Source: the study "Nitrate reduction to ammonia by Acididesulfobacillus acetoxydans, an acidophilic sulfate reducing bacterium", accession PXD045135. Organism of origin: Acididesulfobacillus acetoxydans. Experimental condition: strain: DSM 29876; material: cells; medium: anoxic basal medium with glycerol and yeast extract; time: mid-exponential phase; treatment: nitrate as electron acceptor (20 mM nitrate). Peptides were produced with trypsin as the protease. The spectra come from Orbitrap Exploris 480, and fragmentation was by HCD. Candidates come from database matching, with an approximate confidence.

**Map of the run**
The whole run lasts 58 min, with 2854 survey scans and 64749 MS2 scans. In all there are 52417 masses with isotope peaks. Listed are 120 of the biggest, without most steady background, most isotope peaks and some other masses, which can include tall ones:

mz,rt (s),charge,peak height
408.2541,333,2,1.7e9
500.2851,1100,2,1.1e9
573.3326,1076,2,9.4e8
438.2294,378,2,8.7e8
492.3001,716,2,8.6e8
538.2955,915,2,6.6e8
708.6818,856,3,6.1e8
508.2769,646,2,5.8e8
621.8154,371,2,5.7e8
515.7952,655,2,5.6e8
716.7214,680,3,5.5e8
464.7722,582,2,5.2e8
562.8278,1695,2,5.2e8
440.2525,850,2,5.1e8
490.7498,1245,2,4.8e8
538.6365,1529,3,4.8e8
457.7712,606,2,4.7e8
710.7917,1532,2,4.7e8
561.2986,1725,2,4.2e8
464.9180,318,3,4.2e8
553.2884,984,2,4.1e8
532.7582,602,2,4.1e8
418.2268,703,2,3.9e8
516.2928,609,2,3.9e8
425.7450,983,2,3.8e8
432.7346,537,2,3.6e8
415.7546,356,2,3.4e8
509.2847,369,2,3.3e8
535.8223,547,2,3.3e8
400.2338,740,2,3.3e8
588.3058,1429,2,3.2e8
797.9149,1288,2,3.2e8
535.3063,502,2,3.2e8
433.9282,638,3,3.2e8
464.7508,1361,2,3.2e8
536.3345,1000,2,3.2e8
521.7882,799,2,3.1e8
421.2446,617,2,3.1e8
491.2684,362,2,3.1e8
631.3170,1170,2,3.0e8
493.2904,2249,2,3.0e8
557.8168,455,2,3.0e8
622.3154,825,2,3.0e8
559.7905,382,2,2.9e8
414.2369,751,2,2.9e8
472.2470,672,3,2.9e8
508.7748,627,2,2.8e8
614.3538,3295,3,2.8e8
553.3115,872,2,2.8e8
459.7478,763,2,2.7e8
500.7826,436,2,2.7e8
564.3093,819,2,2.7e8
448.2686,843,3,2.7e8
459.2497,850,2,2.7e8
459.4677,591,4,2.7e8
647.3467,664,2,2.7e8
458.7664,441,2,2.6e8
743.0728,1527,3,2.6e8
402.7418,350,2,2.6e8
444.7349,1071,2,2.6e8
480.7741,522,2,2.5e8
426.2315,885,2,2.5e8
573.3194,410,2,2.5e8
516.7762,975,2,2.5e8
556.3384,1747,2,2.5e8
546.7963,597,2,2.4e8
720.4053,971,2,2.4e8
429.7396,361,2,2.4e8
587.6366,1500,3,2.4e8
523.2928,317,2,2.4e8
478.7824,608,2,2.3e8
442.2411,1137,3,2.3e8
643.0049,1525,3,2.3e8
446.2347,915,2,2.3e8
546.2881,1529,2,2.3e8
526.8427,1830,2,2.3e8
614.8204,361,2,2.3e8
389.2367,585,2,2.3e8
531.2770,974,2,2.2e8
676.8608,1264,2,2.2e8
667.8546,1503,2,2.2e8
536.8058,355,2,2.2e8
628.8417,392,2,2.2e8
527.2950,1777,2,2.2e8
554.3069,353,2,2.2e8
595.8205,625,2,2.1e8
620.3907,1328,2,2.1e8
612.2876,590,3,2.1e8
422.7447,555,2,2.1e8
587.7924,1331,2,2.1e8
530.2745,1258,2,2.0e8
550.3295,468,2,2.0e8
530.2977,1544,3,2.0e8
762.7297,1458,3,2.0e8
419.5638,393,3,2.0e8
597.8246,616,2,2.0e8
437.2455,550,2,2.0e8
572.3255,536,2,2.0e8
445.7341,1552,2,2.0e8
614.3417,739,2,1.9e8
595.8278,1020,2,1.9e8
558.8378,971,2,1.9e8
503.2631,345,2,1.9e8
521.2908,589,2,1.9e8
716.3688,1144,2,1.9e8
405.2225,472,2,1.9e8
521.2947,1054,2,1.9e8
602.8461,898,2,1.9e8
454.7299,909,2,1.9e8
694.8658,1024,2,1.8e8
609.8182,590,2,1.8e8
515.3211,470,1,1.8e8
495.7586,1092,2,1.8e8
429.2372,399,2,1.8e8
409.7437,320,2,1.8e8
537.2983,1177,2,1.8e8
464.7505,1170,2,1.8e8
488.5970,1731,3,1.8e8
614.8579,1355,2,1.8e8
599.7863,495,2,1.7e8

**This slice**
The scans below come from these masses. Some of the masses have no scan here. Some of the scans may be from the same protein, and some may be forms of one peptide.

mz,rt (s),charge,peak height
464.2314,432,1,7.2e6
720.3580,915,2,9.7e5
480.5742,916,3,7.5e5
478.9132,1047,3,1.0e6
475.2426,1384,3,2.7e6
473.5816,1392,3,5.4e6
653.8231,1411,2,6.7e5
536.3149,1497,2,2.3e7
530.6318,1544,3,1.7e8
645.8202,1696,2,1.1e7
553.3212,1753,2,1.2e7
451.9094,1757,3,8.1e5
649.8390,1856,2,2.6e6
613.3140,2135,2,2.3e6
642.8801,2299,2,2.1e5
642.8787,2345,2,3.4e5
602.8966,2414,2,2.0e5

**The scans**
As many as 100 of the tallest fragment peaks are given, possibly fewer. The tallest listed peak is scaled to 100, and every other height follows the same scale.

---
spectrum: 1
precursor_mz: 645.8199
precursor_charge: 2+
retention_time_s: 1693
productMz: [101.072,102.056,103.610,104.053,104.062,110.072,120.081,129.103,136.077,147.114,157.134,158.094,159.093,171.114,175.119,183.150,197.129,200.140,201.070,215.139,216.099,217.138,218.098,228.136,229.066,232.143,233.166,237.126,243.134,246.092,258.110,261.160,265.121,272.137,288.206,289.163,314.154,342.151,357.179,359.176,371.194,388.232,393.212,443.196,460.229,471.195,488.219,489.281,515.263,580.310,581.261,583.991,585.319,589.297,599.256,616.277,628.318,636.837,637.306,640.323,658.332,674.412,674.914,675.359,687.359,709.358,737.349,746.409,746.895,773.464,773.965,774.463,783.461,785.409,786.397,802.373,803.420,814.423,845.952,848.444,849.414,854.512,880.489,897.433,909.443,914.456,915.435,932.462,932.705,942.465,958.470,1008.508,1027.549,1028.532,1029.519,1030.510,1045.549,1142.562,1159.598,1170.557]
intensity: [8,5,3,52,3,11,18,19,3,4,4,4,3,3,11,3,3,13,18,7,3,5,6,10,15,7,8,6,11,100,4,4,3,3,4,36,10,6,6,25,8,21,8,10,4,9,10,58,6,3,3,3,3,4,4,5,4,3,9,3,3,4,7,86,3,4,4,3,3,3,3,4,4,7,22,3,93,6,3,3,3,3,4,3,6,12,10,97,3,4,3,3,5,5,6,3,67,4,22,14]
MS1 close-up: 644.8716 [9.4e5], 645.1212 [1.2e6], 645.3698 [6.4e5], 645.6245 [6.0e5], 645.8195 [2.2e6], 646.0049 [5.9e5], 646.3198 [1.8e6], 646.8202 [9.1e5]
Peptide: MNLEQWTVGGR
Assignment confidence: 99%
From: Na+/solute symporter (DEACI_0804, A0A8S0Y034)
Annotation: 101.072: immonium Q | 102.056: immonium E | 104.053: immonium M | 158.094: y1-NH3 | 159.093: immonium W | 175.119: y1 | 200.140: int NL-CO | 215.139: int LE-CO | 218.098: a2 | 228.136: int NL | 229.066: b2-NH3 | 232.143: y2 | 243.134: int LE | 246.092: b2 | 258.110: int EQ | 272.137: y3-NH3 | 289.163: y3 | 342.151: b3-NH3 | 357.179: int NLE | 359.176: b3 | 371.194: int LEQ | 388.232: y4 | 393.212: y7-H2O^2+ | 471.195: b4-NH3 | 488.219: b4 | 489.281: y5 | 515.263: int QWTV | 599.256: b5-NH3 | 616.277: b5 | 637.306: precursor-NH3^2+ | 658.332: y6-NH3 | 675.359: y6 | 785.409: y7-H2O | 786.397: y7-NH3 | 803.420: y7 | 914.456: y8-H2O | 915.435: y8-NH3 | 932.462: y8 | 1045.549: y9 | 1142.562: y10-NH3 | 1159.598: y10
Probably co-isolated: MNKAELVAAVAEKTDMSK (3+, m/z 646.01): 147.114: y1 | 581.261: y5 | 709.358: y6 | 909.443: y8 | 1008.508: y9

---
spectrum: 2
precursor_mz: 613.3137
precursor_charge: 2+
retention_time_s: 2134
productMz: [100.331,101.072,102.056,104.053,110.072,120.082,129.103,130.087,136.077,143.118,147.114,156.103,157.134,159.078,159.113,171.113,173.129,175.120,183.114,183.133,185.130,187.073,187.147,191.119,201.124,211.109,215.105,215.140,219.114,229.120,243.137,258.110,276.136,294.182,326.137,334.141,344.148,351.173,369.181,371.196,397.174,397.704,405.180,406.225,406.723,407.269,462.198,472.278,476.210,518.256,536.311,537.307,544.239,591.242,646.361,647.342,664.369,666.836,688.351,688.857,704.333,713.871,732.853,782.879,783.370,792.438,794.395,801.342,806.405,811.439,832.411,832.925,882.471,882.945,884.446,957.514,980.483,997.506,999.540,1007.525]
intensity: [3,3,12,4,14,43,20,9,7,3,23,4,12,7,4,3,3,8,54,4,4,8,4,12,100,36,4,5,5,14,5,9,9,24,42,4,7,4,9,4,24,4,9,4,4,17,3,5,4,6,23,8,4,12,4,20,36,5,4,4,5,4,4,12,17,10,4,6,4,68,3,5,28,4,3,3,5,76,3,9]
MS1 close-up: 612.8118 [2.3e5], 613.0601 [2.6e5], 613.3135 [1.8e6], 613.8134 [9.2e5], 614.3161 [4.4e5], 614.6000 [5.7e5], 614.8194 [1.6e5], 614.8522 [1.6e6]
Peptide: EVDAFQELFK
Assignment confidence: 99%
From: Uncharacterized protein (DEACI_0770, A0A8S0XBU8)
Annotation: 101.072: immonium Q | 102.056: a1 | 120.082: immonium F | 129.103: y1-H2O | 130.087: y1-NH3 | 147.114: y1 | 159.078: int DA-CO | 187.073: int DA | 191.119: int AF-CO | 201.124: a2 | 211.109: b2-H2O | 215.105: int VD | 215.140: int EL-CO | 219.114: int AF | 229.120: b2 | 243.137: int EL | 258.110: int QE | 276.136: int FQ | 294.182: y2 | 326.137: b3-H2O | 334.141: int DAF | 344.148: b3 | 371.196: int QEL | 397.174: b4-H2O | 397.704: y6-NH3^2+ | 405.180: int FQE | 406.225: y6^2+ | 407.269: y3 | 462.198: int DAFQ | 536.311: y4 | 544.239: b5-H2O | 646.361: y5-H2O | 647.342: y5-NH3 | 664.369: y5 | 801.342: b7-H2O | 811.439: y6 | 882.471: y7 | 980.483: y8-NH3 | 997.506: y8

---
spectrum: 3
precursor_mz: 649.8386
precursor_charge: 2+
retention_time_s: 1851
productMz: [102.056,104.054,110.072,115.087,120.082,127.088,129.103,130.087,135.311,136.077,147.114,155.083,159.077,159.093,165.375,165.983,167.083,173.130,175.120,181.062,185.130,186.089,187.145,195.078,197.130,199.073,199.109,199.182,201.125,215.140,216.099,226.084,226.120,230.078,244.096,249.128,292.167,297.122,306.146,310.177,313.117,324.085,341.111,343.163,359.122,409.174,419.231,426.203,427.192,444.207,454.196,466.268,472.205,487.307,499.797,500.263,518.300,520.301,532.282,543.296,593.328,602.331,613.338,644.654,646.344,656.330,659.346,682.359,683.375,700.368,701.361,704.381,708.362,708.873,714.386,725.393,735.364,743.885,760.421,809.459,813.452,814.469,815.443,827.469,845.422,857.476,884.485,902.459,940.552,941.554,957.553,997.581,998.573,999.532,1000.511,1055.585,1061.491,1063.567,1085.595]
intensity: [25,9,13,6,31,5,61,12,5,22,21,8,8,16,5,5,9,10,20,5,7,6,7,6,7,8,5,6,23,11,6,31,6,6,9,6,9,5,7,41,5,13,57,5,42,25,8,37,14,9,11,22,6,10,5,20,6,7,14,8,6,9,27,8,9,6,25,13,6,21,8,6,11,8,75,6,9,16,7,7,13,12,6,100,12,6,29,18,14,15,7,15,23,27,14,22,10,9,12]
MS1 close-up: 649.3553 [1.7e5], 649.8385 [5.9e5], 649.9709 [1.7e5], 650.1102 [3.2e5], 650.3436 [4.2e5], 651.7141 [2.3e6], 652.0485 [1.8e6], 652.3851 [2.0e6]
Peptide: ENDILTFGVYK
Assignment confidence: 99%
From: Pyridoxal 5'-phosphate synthase (DEACI_1731, A0A8S0WQF2)
Annotation: 102.056: a1 | 120.082: immonium F | 129.103: y1-H2O | 130.087: y1-NH3 | 136.077: immonium Y | 147.114: y1 | 216.099: a2 | 226.084: b2-H2O | 244.096: b2 | 292.167: y2-H2O | 306.146: int TFG | 310.177: y2 | 341.111: b3-H2O | 343.163: int NDI | 359.122: b3 | 419.231: int LTFG | 454.196: b4-H2O | 466.268: y4 | 472.205: b4 | 613.338: y5 | 714.386: y6 | 809.459: y7-H2O | 827.469: y7 | 940.552: y8 | 941.554: y8 isotope | 1055.585: y9

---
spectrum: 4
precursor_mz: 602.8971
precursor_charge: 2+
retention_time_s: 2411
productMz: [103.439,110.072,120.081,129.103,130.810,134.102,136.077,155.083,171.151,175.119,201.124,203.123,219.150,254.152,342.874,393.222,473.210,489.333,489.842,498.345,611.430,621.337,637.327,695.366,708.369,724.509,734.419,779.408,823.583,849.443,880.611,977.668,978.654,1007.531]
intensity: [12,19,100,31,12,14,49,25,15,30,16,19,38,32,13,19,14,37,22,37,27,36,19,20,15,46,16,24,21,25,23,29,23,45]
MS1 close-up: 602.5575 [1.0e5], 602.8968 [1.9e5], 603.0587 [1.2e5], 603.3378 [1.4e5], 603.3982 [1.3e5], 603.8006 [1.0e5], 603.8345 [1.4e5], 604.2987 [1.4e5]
Peptide: LNPGVLLPLLR
Assignment confidence: 99%
From: HEAT repeat protein (DEACI_2108, A0A8S0WYE5)
Annotation: 175.119: y1 | 254.152: int PGV | 489.333: y9^2+ | 498.345: y4 | 611.430: y5 | 724.509: y6 | 823.583: y7 | 880.611: y8 | 977.668: y9

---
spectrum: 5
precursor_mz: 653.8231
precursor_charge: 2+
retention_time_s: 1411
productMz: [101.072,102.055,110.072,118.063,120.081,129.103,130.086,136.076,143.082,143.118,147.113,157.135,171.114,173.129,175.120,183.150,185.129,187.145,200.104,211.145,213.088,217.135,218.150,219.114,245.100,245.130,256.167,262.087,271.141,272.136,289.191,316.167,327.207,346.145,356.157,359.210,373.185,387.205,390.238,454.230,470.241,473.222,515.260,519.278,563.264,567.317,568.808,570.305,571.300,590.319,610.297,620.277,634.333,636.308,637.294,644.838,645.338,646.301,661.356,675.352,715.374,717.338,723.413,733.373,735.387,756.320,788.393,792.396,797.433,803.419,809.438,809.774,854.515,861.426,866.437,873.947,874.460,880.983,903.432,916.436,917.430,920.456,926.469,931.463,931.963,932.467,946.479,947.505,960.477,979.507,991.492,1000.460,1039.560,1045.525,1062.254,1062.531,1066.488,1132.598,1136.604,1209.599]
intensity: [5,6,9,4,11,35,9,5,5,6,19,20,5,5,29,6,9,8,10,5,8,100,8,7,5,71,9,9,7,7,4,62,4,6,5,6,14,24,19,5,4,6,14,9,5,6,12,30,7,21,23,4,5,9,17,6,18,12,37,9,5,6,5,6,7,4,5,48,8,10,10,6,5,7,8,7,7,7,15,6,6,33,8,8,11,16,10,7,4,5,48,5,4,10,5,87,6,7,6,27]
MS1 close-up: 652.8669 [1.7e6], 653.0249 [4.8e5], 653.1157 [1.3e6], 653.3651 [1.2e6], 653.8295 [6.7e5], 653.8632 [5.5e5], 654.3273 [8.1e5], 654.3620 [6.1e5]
Compared with scan 1, the neutral mass is about 16.01 Da heavier. Recurring here: that scan's y1, y6, y7 and y8.
Peptide: M(+15.99)NLEQWTVGGR
Assignment confidence: 90%
From: Na+/solute symporter (DEACI_0804, A0A8S0Y034)
Annotation: 101.072: immonium Q | 102.055: immonium E | 175.120: y1 | 262.087: b2 | 272.136: y3-NH3 | 571.300: y10-H2O^2+ | 675.352: y6 | 803.419: y7 | 932.467: y8 | 1000.460: b8-H2O

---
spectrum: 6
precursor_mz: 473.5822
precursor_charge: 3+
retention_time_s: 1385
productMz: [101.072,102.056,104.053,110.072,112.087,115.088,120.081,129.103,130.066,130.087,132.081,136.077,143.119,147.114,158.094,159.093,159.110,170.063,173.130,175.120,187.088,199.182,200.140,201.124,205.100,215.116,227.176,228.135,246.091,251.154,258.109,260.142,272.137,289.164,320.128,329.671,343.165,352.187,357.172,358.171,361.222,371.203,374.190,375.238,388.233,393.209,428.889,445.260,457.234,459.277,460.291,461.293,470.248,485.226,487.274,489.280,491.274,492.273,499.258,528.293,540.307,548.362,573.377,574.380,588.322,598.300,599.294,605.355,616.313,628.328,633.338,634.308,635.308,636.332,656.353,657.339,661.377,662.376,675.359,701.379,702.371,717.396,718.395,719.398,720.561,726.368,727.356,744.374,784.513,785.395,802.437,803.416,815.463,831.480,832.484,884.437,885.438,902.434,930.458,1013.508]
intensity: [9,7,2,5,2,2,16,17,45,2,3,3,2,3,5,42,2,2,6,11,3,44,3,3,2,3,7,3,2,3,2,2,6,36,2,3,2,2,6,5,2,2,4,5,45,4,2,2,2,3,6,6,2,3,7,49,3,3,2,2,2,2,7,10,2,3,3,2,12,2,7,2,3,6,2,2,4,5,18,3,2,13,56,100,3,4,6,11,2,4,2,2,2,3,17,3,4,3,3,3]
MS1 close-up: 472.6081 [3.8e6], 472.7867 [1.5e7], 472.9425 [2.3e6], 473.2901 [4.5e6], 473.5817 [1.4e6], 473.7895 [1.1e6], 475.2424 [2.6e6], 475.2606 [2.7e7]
Against scan 1, the neutral mass is about 128.10 Da heavier. Shared peaks include scan 1's y1, y3, y4, y5, y6 and y7. Moved by the same mass: that scan's b2 to 374.190 (b3 here), b3 to 487.274 (b4 here), b4 to 616.313 (b5 here), b5 to 744.374 (b6 here).
Peptide: KMNLEQWTVGGR
Assignment confidence: 99%
From: Na+/solute symporter (DEACI_0804, A0A8S0Y034)
Annotation: 101.072: immonium Q | 102.056: immonium E | 104.053: immonium M | 112.087: immonium R-NH3 | 158.094: y1-NH3 | 159.093: immonium W | 175.120: y1 | 215.116: y2-NH3 | 260.142: b2 | 272.137: y3-NH3 | 289.164: y3 | 329.671: y6-NH3^2+ | 371.203: y4-NH3 | 374.190: b3 | 388.233: y4 | 393.209: y7-H2O^2+ | 459.277: a4 | 470.248: b4-NH3 | 487.274: b4 | 489.280: y5 | 588.322: a5 | 598.300: b5-H2O | 599.294: b5-NH3 | 616.313: b5 | 657.339: y6-H2O | 675.359: y6 | 726.368: b6-H2O | 727.356: b6-NH3 | 744.374: b6 | 785.395: y7-H2O | 803.416: y7 | 930.458: b7

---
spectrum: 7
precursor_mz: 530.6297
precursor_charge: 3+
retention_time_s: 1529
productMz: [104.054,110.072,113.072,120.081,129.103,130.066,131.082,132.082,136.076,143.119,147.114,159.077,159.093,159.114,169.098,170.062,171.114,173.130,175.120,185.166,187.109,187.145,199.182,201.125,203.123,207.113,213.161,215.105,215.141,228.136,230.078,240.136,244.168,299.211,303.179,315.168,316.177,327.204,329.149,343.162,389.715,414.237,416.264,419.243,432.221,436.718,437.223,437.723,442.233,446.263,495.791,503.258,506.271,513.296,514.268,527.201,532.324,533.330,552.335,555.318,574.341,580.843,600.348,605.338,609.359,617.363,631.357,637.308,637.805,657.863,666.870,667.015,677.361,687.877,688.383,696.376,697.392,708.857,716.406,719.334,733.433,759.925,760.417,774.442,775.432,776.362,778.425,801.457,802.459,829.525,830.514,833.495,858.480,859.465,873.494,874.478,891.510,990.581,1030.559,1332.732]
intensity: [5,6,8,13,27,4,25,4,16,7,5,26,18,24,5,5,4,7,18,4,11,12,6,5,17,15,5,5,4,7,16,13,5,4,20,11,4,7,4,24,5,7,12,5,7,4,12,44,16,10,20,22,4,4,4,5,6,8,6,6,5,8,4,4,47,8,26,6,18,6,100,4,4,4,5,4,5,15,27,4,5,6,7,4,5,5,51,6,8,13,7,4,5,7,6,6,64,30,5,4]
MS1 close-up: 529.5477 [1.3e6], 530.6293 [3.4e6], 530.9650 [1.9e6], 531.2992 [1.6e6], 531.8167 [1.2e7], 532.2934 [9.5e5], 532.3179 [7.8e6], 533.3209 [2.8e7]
Peptide: ASVDGGLVLFKAEQR
Assignment confidence: 99%
From: Pyridoxal 5'-phosphate synthase (DEACI_1731, A0A8S0WQF2)
Annotation: 120.081: immonium F | 131.082: a2 | 143.119: int GL-CO | 159.077: b2 | 159.114: int SV-CO | 169.098: int SV-H2O | 171.114: int GL | 175.120: y1 | 185.166: int LV-CO | 187.109: int SV | 213.161: int LV | 215.105: int VD | 228.136: int GGL | 230.078: int DGG | 240.136: b3-H2O | 303.179: y2 | 316.177: y5^2+ | 327.204: int GGLV | 329.149: int AEQ | 343.162: int DGGL | 389.715: y6^2+ | 432.221: y3 | 446.263: y7^2+ | 495.791: y8^2+ | 503.258: y4 | 552.335: y9^2+ | 580.843: y10^2+ | 600.348: y11-H2O^2+ | 609.359: y11^2+ | 631.357: y5 | 657.863: y12-H2O^2+ | 666.870: y12^2+ | 716.406: y13^2+ | 759.925: y14^2+ | 760.417: y6-H2O | 778.425: y6 | 873.494: y7-H2O | 874.478: y7-NH3 | 891.510: y7 | 990.581: y8 | 1332.732: y12

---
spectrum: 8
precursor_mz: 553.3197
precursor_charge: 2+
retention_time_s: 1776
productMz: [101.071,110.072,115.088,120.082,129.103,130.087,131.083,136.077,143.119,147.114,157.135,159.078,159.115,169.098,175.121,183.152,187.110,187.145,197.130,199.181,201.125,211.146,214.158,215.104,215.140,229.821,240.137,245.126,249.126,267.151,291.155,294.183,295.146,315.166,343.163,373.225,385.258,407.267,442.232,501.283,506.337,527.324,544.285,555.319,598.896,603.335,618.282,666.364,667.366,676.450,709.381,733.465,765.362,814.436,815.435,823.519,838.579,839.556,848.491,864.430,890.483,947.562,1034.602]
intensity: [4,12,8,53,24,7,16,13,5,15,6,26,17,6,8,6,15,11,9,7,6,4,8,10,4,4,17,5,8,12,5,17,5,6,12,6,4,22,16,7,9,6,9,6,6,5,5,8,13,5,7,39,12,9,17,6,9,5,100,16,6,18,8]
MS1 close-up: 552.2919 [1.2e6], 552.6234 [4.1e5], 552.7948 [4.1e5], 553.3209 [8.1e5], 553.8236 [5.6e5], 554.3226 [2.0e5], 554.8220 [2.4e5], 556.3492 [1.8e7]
Against scan 7, this peptide measures about 484.24 Da lighter. Recurring here: scan 7's b2. Shifted by that mass: that scan's y5 to 147.114 (y1 here), y6 to 294.183 (y2 here), y7 to 407.267 (y3 here), y8 to 506.337 (y4 here), y12 to 848.491 (y8 here).
Peptide: ASVDGGLVLFK
Assignment confidence: 99%
From: Pyridoxal 5'-phosphate synthase (DEACI_1731, A0A8S0WQF2)
Annotation: 120.082: immonium F | 129.103: y1-H2O | 130.087: y1-NH3 | 131.083: a2 | 147.114: y1 | 159.078: b2 | 159.115: int SV-CO | 169.098: int SV-H2O | 187.110: int SV | 215.104: int VD | 240.137: b3-H2O | 294.183: y2 | 343.163: int DGGL | 407.267: y3 | 506.337: y4 | 676.450: y6 | 733.465: y7 | 848.491: y8 | 947.562: y9 | 1034.602: y10

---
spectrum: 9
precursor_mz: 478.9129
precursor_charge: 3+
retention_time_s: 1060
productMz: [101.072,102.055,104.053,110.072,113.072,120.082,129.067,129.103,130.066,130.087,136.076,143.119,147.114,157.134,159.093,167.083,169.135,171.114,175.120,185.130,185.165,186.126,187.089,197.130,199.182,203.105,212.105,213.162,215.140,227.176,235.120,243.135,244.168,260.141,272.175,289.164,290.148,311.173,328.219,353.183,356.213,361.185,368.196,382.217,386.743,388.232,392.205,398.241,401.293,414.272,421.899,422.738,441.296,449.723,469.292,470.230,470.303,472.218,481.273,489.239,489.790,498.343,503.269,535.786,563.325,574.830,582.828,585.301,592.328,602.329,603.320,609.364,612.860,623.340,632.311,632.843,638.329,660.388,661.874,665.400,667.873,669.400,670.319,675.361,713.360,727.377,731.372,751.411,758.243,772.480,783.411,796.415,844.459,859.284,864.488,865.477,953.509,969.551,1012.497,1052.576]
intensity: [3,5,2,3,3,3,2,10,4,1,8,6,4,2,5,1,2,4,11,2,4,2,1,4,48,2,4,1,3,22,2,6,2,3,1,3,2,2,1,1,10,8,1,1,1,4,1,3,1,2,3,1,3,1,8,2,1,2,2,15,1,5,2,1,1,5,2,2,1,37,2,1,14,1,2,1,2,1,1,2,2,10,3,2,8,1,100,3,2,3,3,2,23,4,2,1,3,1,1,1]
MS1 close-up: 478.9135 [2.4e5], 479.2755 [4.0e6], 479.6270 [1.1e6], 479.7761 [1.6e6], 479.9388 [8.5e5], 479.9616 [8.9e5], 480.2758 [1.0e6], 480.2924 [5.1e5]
Compared with scan 6, this peptide measures about 15.99 Da heavier. Shared peaks include that scan's y1, y3, y4 and y6. Moved by the same mass: scan 6's b4 to 503.269, b5 to 632.311.
Peptide: KM(+15.99)NLEQWTVGGR
Assignment confidence: 90%
From: Na+/solute symporter (DEACI_0804, A0A8S0Y034)
Annotation: 101.072: immonium Q | 102.055: immonium E | 104.053: immonium M | 159.093: immonium W | 175.120: y1 | 243.135: b4-H2O^2+ | 289.164: y3 | 388.232: y4 | 503.269: b4 | 632.311: b5 | 675.361: y6
Probably co-isolated: RAQIPVAYSEGFNPHPK (4+, m/z 478.51): 147.114: y1 | 244.168: y2 | 469.292: b4 | 592.328: y5 | 796.415: y7 | 1012.497: y9

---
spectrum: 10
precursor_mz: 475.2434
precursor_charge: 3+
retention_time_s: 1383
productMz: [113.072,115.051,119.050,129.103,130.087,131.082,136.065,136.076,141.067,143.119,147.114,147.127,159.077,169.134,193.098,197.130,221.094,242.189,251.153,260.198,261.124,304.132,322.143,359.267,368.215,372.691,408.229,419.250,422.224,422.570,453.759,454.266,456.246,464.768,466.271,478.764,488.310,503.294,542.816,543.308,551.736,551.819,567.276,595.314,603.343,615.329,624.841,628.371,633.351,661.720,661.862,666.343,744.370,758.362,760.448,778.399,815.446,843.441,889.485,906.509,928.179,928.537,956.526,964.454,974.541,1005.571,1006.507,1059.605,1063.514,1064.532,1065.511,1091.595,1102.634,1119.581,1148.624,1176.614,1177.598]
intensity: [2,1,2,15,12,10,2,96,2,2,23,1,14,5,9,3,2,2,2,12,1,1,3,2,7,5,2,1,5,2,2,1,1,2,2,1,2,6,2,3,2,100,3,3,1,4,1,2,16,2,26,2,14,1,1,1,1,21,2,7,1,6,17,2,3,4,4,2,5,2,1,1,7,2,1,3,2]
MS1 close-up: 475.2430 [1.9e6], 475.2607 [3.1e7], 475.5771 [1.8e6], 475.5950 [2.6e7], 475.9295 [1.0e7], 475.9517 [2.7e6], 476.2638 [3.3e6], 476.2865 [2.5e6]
Peptide: LHMGQVYETFAK
Assignment confidence: 99%
From: Uncharacterized protein (DEACI_0770, A0A8S0XBU8)
Annotation: 129.103: y1-H2O | 130.087: y1-NH3 | 136.076: immonium Y | 147.114: y1 | 251.153: b2 | 466.271: y4 | 567.276: b5 | 595.314: y5 | 666.343: b6
Probably co-isolated: TGYPVFRDEVLK (3+, m/z 475.26): 159.077: b2 | 260.198: y2 | 322.143: b3 | 359.267: y3 | 488.310: y4 | 603.343: y5 | 906.509: y7 | 1065.511: b9 | 1102.634: y9

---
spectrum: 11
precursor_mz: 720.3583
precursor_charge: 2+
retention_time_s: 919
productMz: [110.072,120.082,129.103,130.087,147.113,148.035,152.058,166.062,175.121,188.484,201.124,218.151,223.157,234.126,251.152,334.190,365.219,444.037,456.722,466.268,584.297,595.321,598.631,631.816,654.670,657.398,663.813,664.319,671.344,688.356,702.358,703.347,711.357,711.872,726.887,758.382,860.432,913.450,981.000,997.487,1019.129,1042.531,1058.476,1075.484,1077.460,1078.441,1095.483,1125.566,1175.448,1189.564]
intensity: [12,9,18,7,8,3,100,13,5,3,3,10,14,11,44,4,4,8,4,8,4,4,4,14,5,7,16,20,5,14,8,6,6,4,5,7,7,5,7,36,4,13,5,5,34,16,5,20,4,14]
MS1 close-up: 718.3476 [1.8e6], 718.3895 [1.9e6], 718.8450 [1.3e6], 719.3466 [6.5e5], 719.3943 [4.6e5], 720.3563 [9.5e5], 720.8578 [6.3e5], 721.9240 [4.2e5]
Compared with scan 10, this peptide measures about 15.99 Da heavier. Recurring here: that scan's b2, y1 and y4.
Peptide: LHM(+15.99)GQVYETFAK
Assignment confidence: 99%
From: Uncharacterized protein (DEACI_0770, A0A8S0XBU8)
Annotation: 110.072: immonium H | 120.082: immonium F | 129.103: y1-H2O | 130.087: y1-NH3 | 147.113: y1 | 201.124: y2-NH3 | 218.151: y2 | 223.157: a2 | 251.152: b2 | 334.190: b3-CH4SO | 365.219: y3 | 466.268: y4 | 631.816: y11-CH4SO^2+ | 663.813: y11^2+ | 664.319: b6-H2O | 688.356: precursor-CH4SO^2+ | 711.357: precursor-H2O^2+ | 758.382: y6 | 1042.531: y9 | 1058.476: b9-NH3 | 1075.484: b9 | 1125.566: y10-CH4SO | 1189.564: y10

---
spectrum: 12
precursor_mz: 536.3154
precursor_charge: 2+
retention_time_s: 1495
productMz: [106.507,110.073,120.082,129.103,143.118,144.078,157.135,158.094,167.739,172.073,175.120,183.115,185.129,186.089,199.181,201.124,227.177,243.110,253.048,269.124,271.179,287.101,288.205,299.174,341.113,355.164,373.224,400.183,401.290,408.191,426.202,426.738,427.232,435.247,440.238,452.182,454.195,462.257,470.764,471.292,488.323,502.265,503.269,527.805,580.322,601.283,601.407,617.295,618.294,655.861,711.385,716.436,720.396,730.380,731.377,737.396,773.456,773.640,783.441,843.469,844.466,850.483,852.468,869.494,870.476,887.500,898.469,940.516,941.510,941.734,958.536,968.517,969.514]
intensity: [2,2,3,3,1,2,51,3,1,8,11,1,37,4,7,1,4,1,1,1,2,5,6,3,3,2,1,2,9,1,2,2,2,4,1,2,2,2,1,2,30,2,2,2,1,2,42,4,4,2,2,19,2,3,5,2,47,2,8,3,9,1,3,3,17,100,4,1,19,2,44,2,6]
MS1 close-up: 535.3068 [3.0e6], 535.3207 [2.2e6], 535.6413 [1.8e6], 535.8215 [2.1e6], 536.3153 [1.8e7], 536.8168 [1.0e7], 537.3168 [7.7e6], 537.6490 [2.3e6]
Peptide: LANGDLSLLR
Assignment confidence: 99%
From: Na+/solute symporter (DEACI_0804, A0A8S0Y034)
Annotation: 144.078: int NG-CO | 157.135: a2 | 158.094: y1-NH3 | 172.073: int NG | 175.120: y1 | 183.115: int LS-H2O | 185.129: b2 | 186.089: int AN | 201.124: int LS | 243.110: int ANG | 271.179: a3 | 287.101: int NGD | 288.205: y2 | 299.174: b3 | 400.183: int NGDL | 401.290: y3 | 435.247: y8-H2O^2+ | 454.195: b5-NH3 | 470.764: y9-H2O^2+ | 471.292: y4-NH3 | 488.323: y4 | 527.805: precursor-NH3^2+ | 601.407: y5 | 716.436: y6 | 773.456: y7 | 869.494: y8-H2O | 870.476: y8-NH3 | 887.500: y8 | 941.510: y9-NH3 | 958.536: y9
Probably co-isolated: LLILDEPTR (2+, m/z 535.32): 227.177: b2 | 373.224: y3 | 502.265: y4 | 617.295: y5 | 730.380: y6

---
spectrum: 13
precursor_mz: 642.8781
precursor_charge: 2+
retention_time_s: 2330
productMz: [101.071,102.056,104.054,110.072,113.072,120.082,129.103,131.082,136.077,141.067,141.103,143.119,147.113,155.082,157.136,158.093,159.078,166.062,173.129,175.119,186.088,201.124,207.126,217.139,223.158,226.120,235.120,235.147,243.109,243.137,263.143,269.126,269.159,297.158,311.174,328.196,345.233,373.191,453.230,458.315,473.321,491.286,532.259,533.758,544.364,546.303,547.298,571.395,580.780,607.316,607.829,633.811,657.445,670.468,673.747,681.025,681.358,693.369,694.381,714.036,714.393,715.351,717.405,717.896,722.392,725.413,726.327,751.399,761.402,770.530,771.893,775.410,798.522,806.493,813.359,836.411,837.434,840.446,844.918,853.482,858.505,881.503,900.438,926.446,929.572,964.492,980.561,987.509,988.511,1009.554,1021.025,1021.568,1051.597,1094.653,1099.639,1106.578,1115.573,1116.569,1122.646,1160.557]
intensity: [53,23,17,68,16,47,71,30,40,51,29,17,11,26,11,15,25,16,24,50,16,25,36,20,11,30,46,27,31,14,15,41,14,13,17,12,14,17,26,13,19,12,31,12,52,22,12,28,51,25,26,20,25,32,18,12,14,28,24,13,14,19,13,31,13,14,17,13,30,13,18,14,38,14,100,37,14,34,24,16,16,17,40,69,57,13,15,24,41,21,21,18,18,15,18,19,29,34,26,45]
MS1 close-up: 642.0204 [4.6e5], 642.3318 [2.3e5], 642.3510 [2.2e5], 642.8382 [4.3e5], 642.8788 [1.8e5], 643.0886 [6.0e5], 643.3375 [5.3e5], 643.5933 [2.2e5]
Peptide: ANGLMQVIIAVR
Assignment confidence: 90%
From: Pyridoxal 5'-phosphate synthase (DEACI_1731, A0A8S0WQF2)
Annotation: 101.071: immonium Q | 104.054: immonium M | 158.093: a2 | 175.119: y1 | 186.088: b2 | 243.109: b3 | 328.196: y3-NH3 | 458.315: y4 | 571.395: y5 | 670.468: y6 | 798.522: y7 | 929.572: y8
Probably co-isolated: GTQAAVLVDRFHIPHISTGDMFR (4+, m/z 642.84): 159.078: b2 | 453.230: y3 | 726.327: y6 | 813.359: y7 | 926.446: y8 | 1160.557: y10

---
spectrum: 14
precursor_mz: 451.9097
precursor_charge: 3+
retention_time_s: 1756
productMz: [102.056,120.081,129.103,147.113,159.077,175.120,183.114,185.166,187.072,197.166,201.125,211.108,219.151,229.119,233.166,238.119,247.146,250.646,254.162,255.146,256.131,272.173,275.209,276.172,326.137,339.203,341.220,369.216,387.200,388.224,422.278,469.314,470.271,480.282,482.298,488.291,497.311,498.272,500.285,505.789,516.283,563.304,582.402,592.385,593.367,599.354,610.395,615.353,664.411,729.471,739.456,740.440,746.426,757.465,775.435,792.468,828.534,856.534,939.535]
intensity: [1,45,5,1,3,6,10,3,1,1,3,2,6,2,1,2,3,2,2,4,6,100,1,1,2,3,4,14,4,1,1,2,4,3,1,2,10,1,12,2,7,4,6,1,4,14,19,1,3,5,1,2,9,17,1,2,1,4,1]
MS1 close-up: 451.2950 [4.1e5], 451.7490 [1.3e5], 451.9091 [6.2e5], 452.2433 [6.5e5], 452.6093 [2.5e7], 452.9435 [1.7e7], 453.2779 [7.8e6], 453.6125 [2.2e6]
Relative to scan 2, the neutral mass is about 128.09 Da heavier. Shared peaks include that scan's b2 and y1. Shifted by that mass, divided by the ion's charge: that scan's y2 to 422.278 (y3 here), y4 to 664.411 (y5 here), y5 to 792.468 (y6 here), y6 to 939.535 (y7 here), y6^2+ to 470.271 (y7^2+ here).
Peptide: EVDAFQELFKK
Assignment confidence: 99%
From: Uncharacterized protein (DEACI_0770, A0A8S0XBU8)
Annotation: 102.056: a1 | 120.081: immonium F | 129.103: y1-H2O | 147.113: y1 | 201.125: a2 | 211.108: b2-H2O | 229.119: b2 | 275.209: y2 | 326.137: b3-H2O | 388.224: y6-NH3^2+ | 422.278: y3 | 470.271: y7^2+ | 505.789: y8^2+ | 563.304: y9^2+ | 664.411: y5 | 775.435: y6-NH3 | 792.468: y6 | 939.535: y7
Probably co-isolated: KLPSALFVIDPR (3+, m/z 452.61): 175.120: y1 | 272.173: y2 | 387.200: y3 | 497.311: b5 | 500.285: y4 | 599.354: y5 | 610.395: b6 | 746.426: y6 | 757.465: b7 | 856.534: b8

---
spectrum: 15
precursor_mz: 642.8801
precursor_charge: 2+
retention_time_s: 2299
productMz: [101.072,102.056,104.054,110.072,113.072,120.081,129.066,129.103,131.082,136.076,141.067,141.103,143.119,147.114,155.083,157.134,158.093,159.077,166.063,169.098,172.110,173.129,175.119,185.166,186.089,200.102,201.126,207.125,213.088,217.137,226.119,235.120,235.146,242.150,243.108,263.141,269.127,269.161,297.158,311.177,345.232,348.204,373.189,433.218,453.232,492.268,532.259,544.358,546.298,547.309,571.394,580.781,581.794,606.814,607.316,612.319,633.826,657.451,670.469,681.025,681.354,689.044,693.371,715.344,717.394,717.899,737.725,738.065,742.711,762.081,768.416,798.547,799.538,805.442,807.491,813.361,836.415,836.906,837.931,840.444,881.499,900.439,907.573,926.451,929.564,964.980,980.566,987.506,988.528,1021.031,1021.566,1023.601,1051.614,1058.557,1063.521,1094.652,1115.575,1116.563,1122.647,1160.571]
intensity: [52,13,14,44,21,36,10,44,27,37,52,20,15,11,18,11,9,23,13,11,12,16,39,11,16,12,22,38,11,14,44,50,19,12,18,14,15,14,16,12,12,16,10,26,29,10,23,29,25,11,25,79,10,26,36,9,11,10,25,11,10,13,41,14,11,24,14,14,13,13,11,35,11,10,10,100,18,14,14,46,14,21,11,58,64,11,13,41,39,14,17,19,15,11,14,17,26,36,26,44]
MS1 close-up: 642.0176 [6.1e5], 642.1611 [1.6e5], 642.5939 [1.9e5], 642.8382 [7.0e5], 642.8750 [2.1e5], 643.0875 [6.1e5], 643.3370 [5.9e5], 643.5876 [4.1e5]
Same precursor as scan 13. Recurring here: that scan's b2, b3, y1, y5, y6 and y8.
Peptide: ANGLMQVIIAVR
Assignment confidence: 90%
From: Pyridoxal 5'-phosphate synthase (DEACI_1731, A0A8S0WQF2)
Annotation: 101.072: immonium Q | 104.054: immonium M | 158.093: a2 | 175.119: y1 | 186.089: b2 | 243.108: b3 | 571.394: y5 | 670.469: y6 | 929.564: y8

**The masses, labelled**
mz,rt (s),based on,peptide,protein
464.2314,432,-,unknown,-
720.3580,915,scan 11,LHM(+15.99)GQVYETFAK,Uncharacterized protein (A0A8S0XBU8)
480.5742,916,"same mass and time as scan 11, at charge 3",LHM(+15.99)GQVYETFAK,Uncharacterized protein (A0A8S0XBU8)
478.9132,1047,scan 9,KM(+15.99)NLEQWTVGGR,Na+/solute symporter (A0A8S0Y034)
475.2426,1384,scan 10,LHMGQVYETFAK,Uncharacterized protein (A0A8S0XBU8)
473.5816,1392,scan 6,KMNLEQWTVGGR,Na+/solute symporter (A0A8S0Y034)
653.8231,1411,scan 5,M(+15.99)NLEQWTVGGR,Na+/solute symporter (A0A8S0Y034)
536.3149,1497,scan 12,LANGDLSLLR,Na+/solute symporter (A0A8S0Y034)
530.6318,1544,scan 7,ASVDGGLVLFKAEQR,Pyridoxal 5'-phosphate synthase (A0A8S0WQF2)
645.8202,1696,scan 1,MNLEQWTVGGR,Na+/solute symporter (A0A8S0Y034)
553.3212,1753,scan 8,ASVDGGLVLFK,Pyridoxal 5'-phosphate synthase (A0A8S0WQF2)
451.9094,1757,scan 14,EVDAFQELFKK,Uncharacterized protein (A0A8S0XBU8)
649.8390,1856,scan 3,ENDILTFGVYK,Pyridoxal 5'-phosphate synthase (A0A8S0WQF2)
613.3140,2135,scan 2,EVDAFQELFK,Uncharacterized protein (A0A8S0XBU8)
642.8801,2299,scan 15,ANGLMQVIIAVR,Pyridoxal 5'-phosphate synthase (A0A8S0WQF2)
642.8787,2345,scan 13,ANGLMQVIIAVR,Pyridoxal 5'-phosphate synthase (A0A8S0WQF2)
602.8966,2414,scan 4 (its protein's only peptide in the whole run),LNPGVLLPLLR,HEAT repeat protein (A0A8S0WYE5) (rests on one peptide)

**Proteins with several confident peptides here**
- Scans 1, 5, 6, 9 and 12: 3 peptides of Na+/solute symporter (DEACI_0804, A0A8S0Y034). These scans cover residues 27-38 and 297-306 of its 493 residues.
- Scans 2, 10, 11 and 14: 3 peptides of Uncharacterized protein (DEACI_0770, A0A8S0XBU8). These scans cover residues 47-69 of its 105 residues.
- Scans 3, 7, 8, 13 and 15: 4 peptides of Pyridoxal 5'-phosphate synthase (DEACI_1731, A0A8S0WQF2). These scans cover residues 41-51, 61-72 and 85-99 of its 103 residues.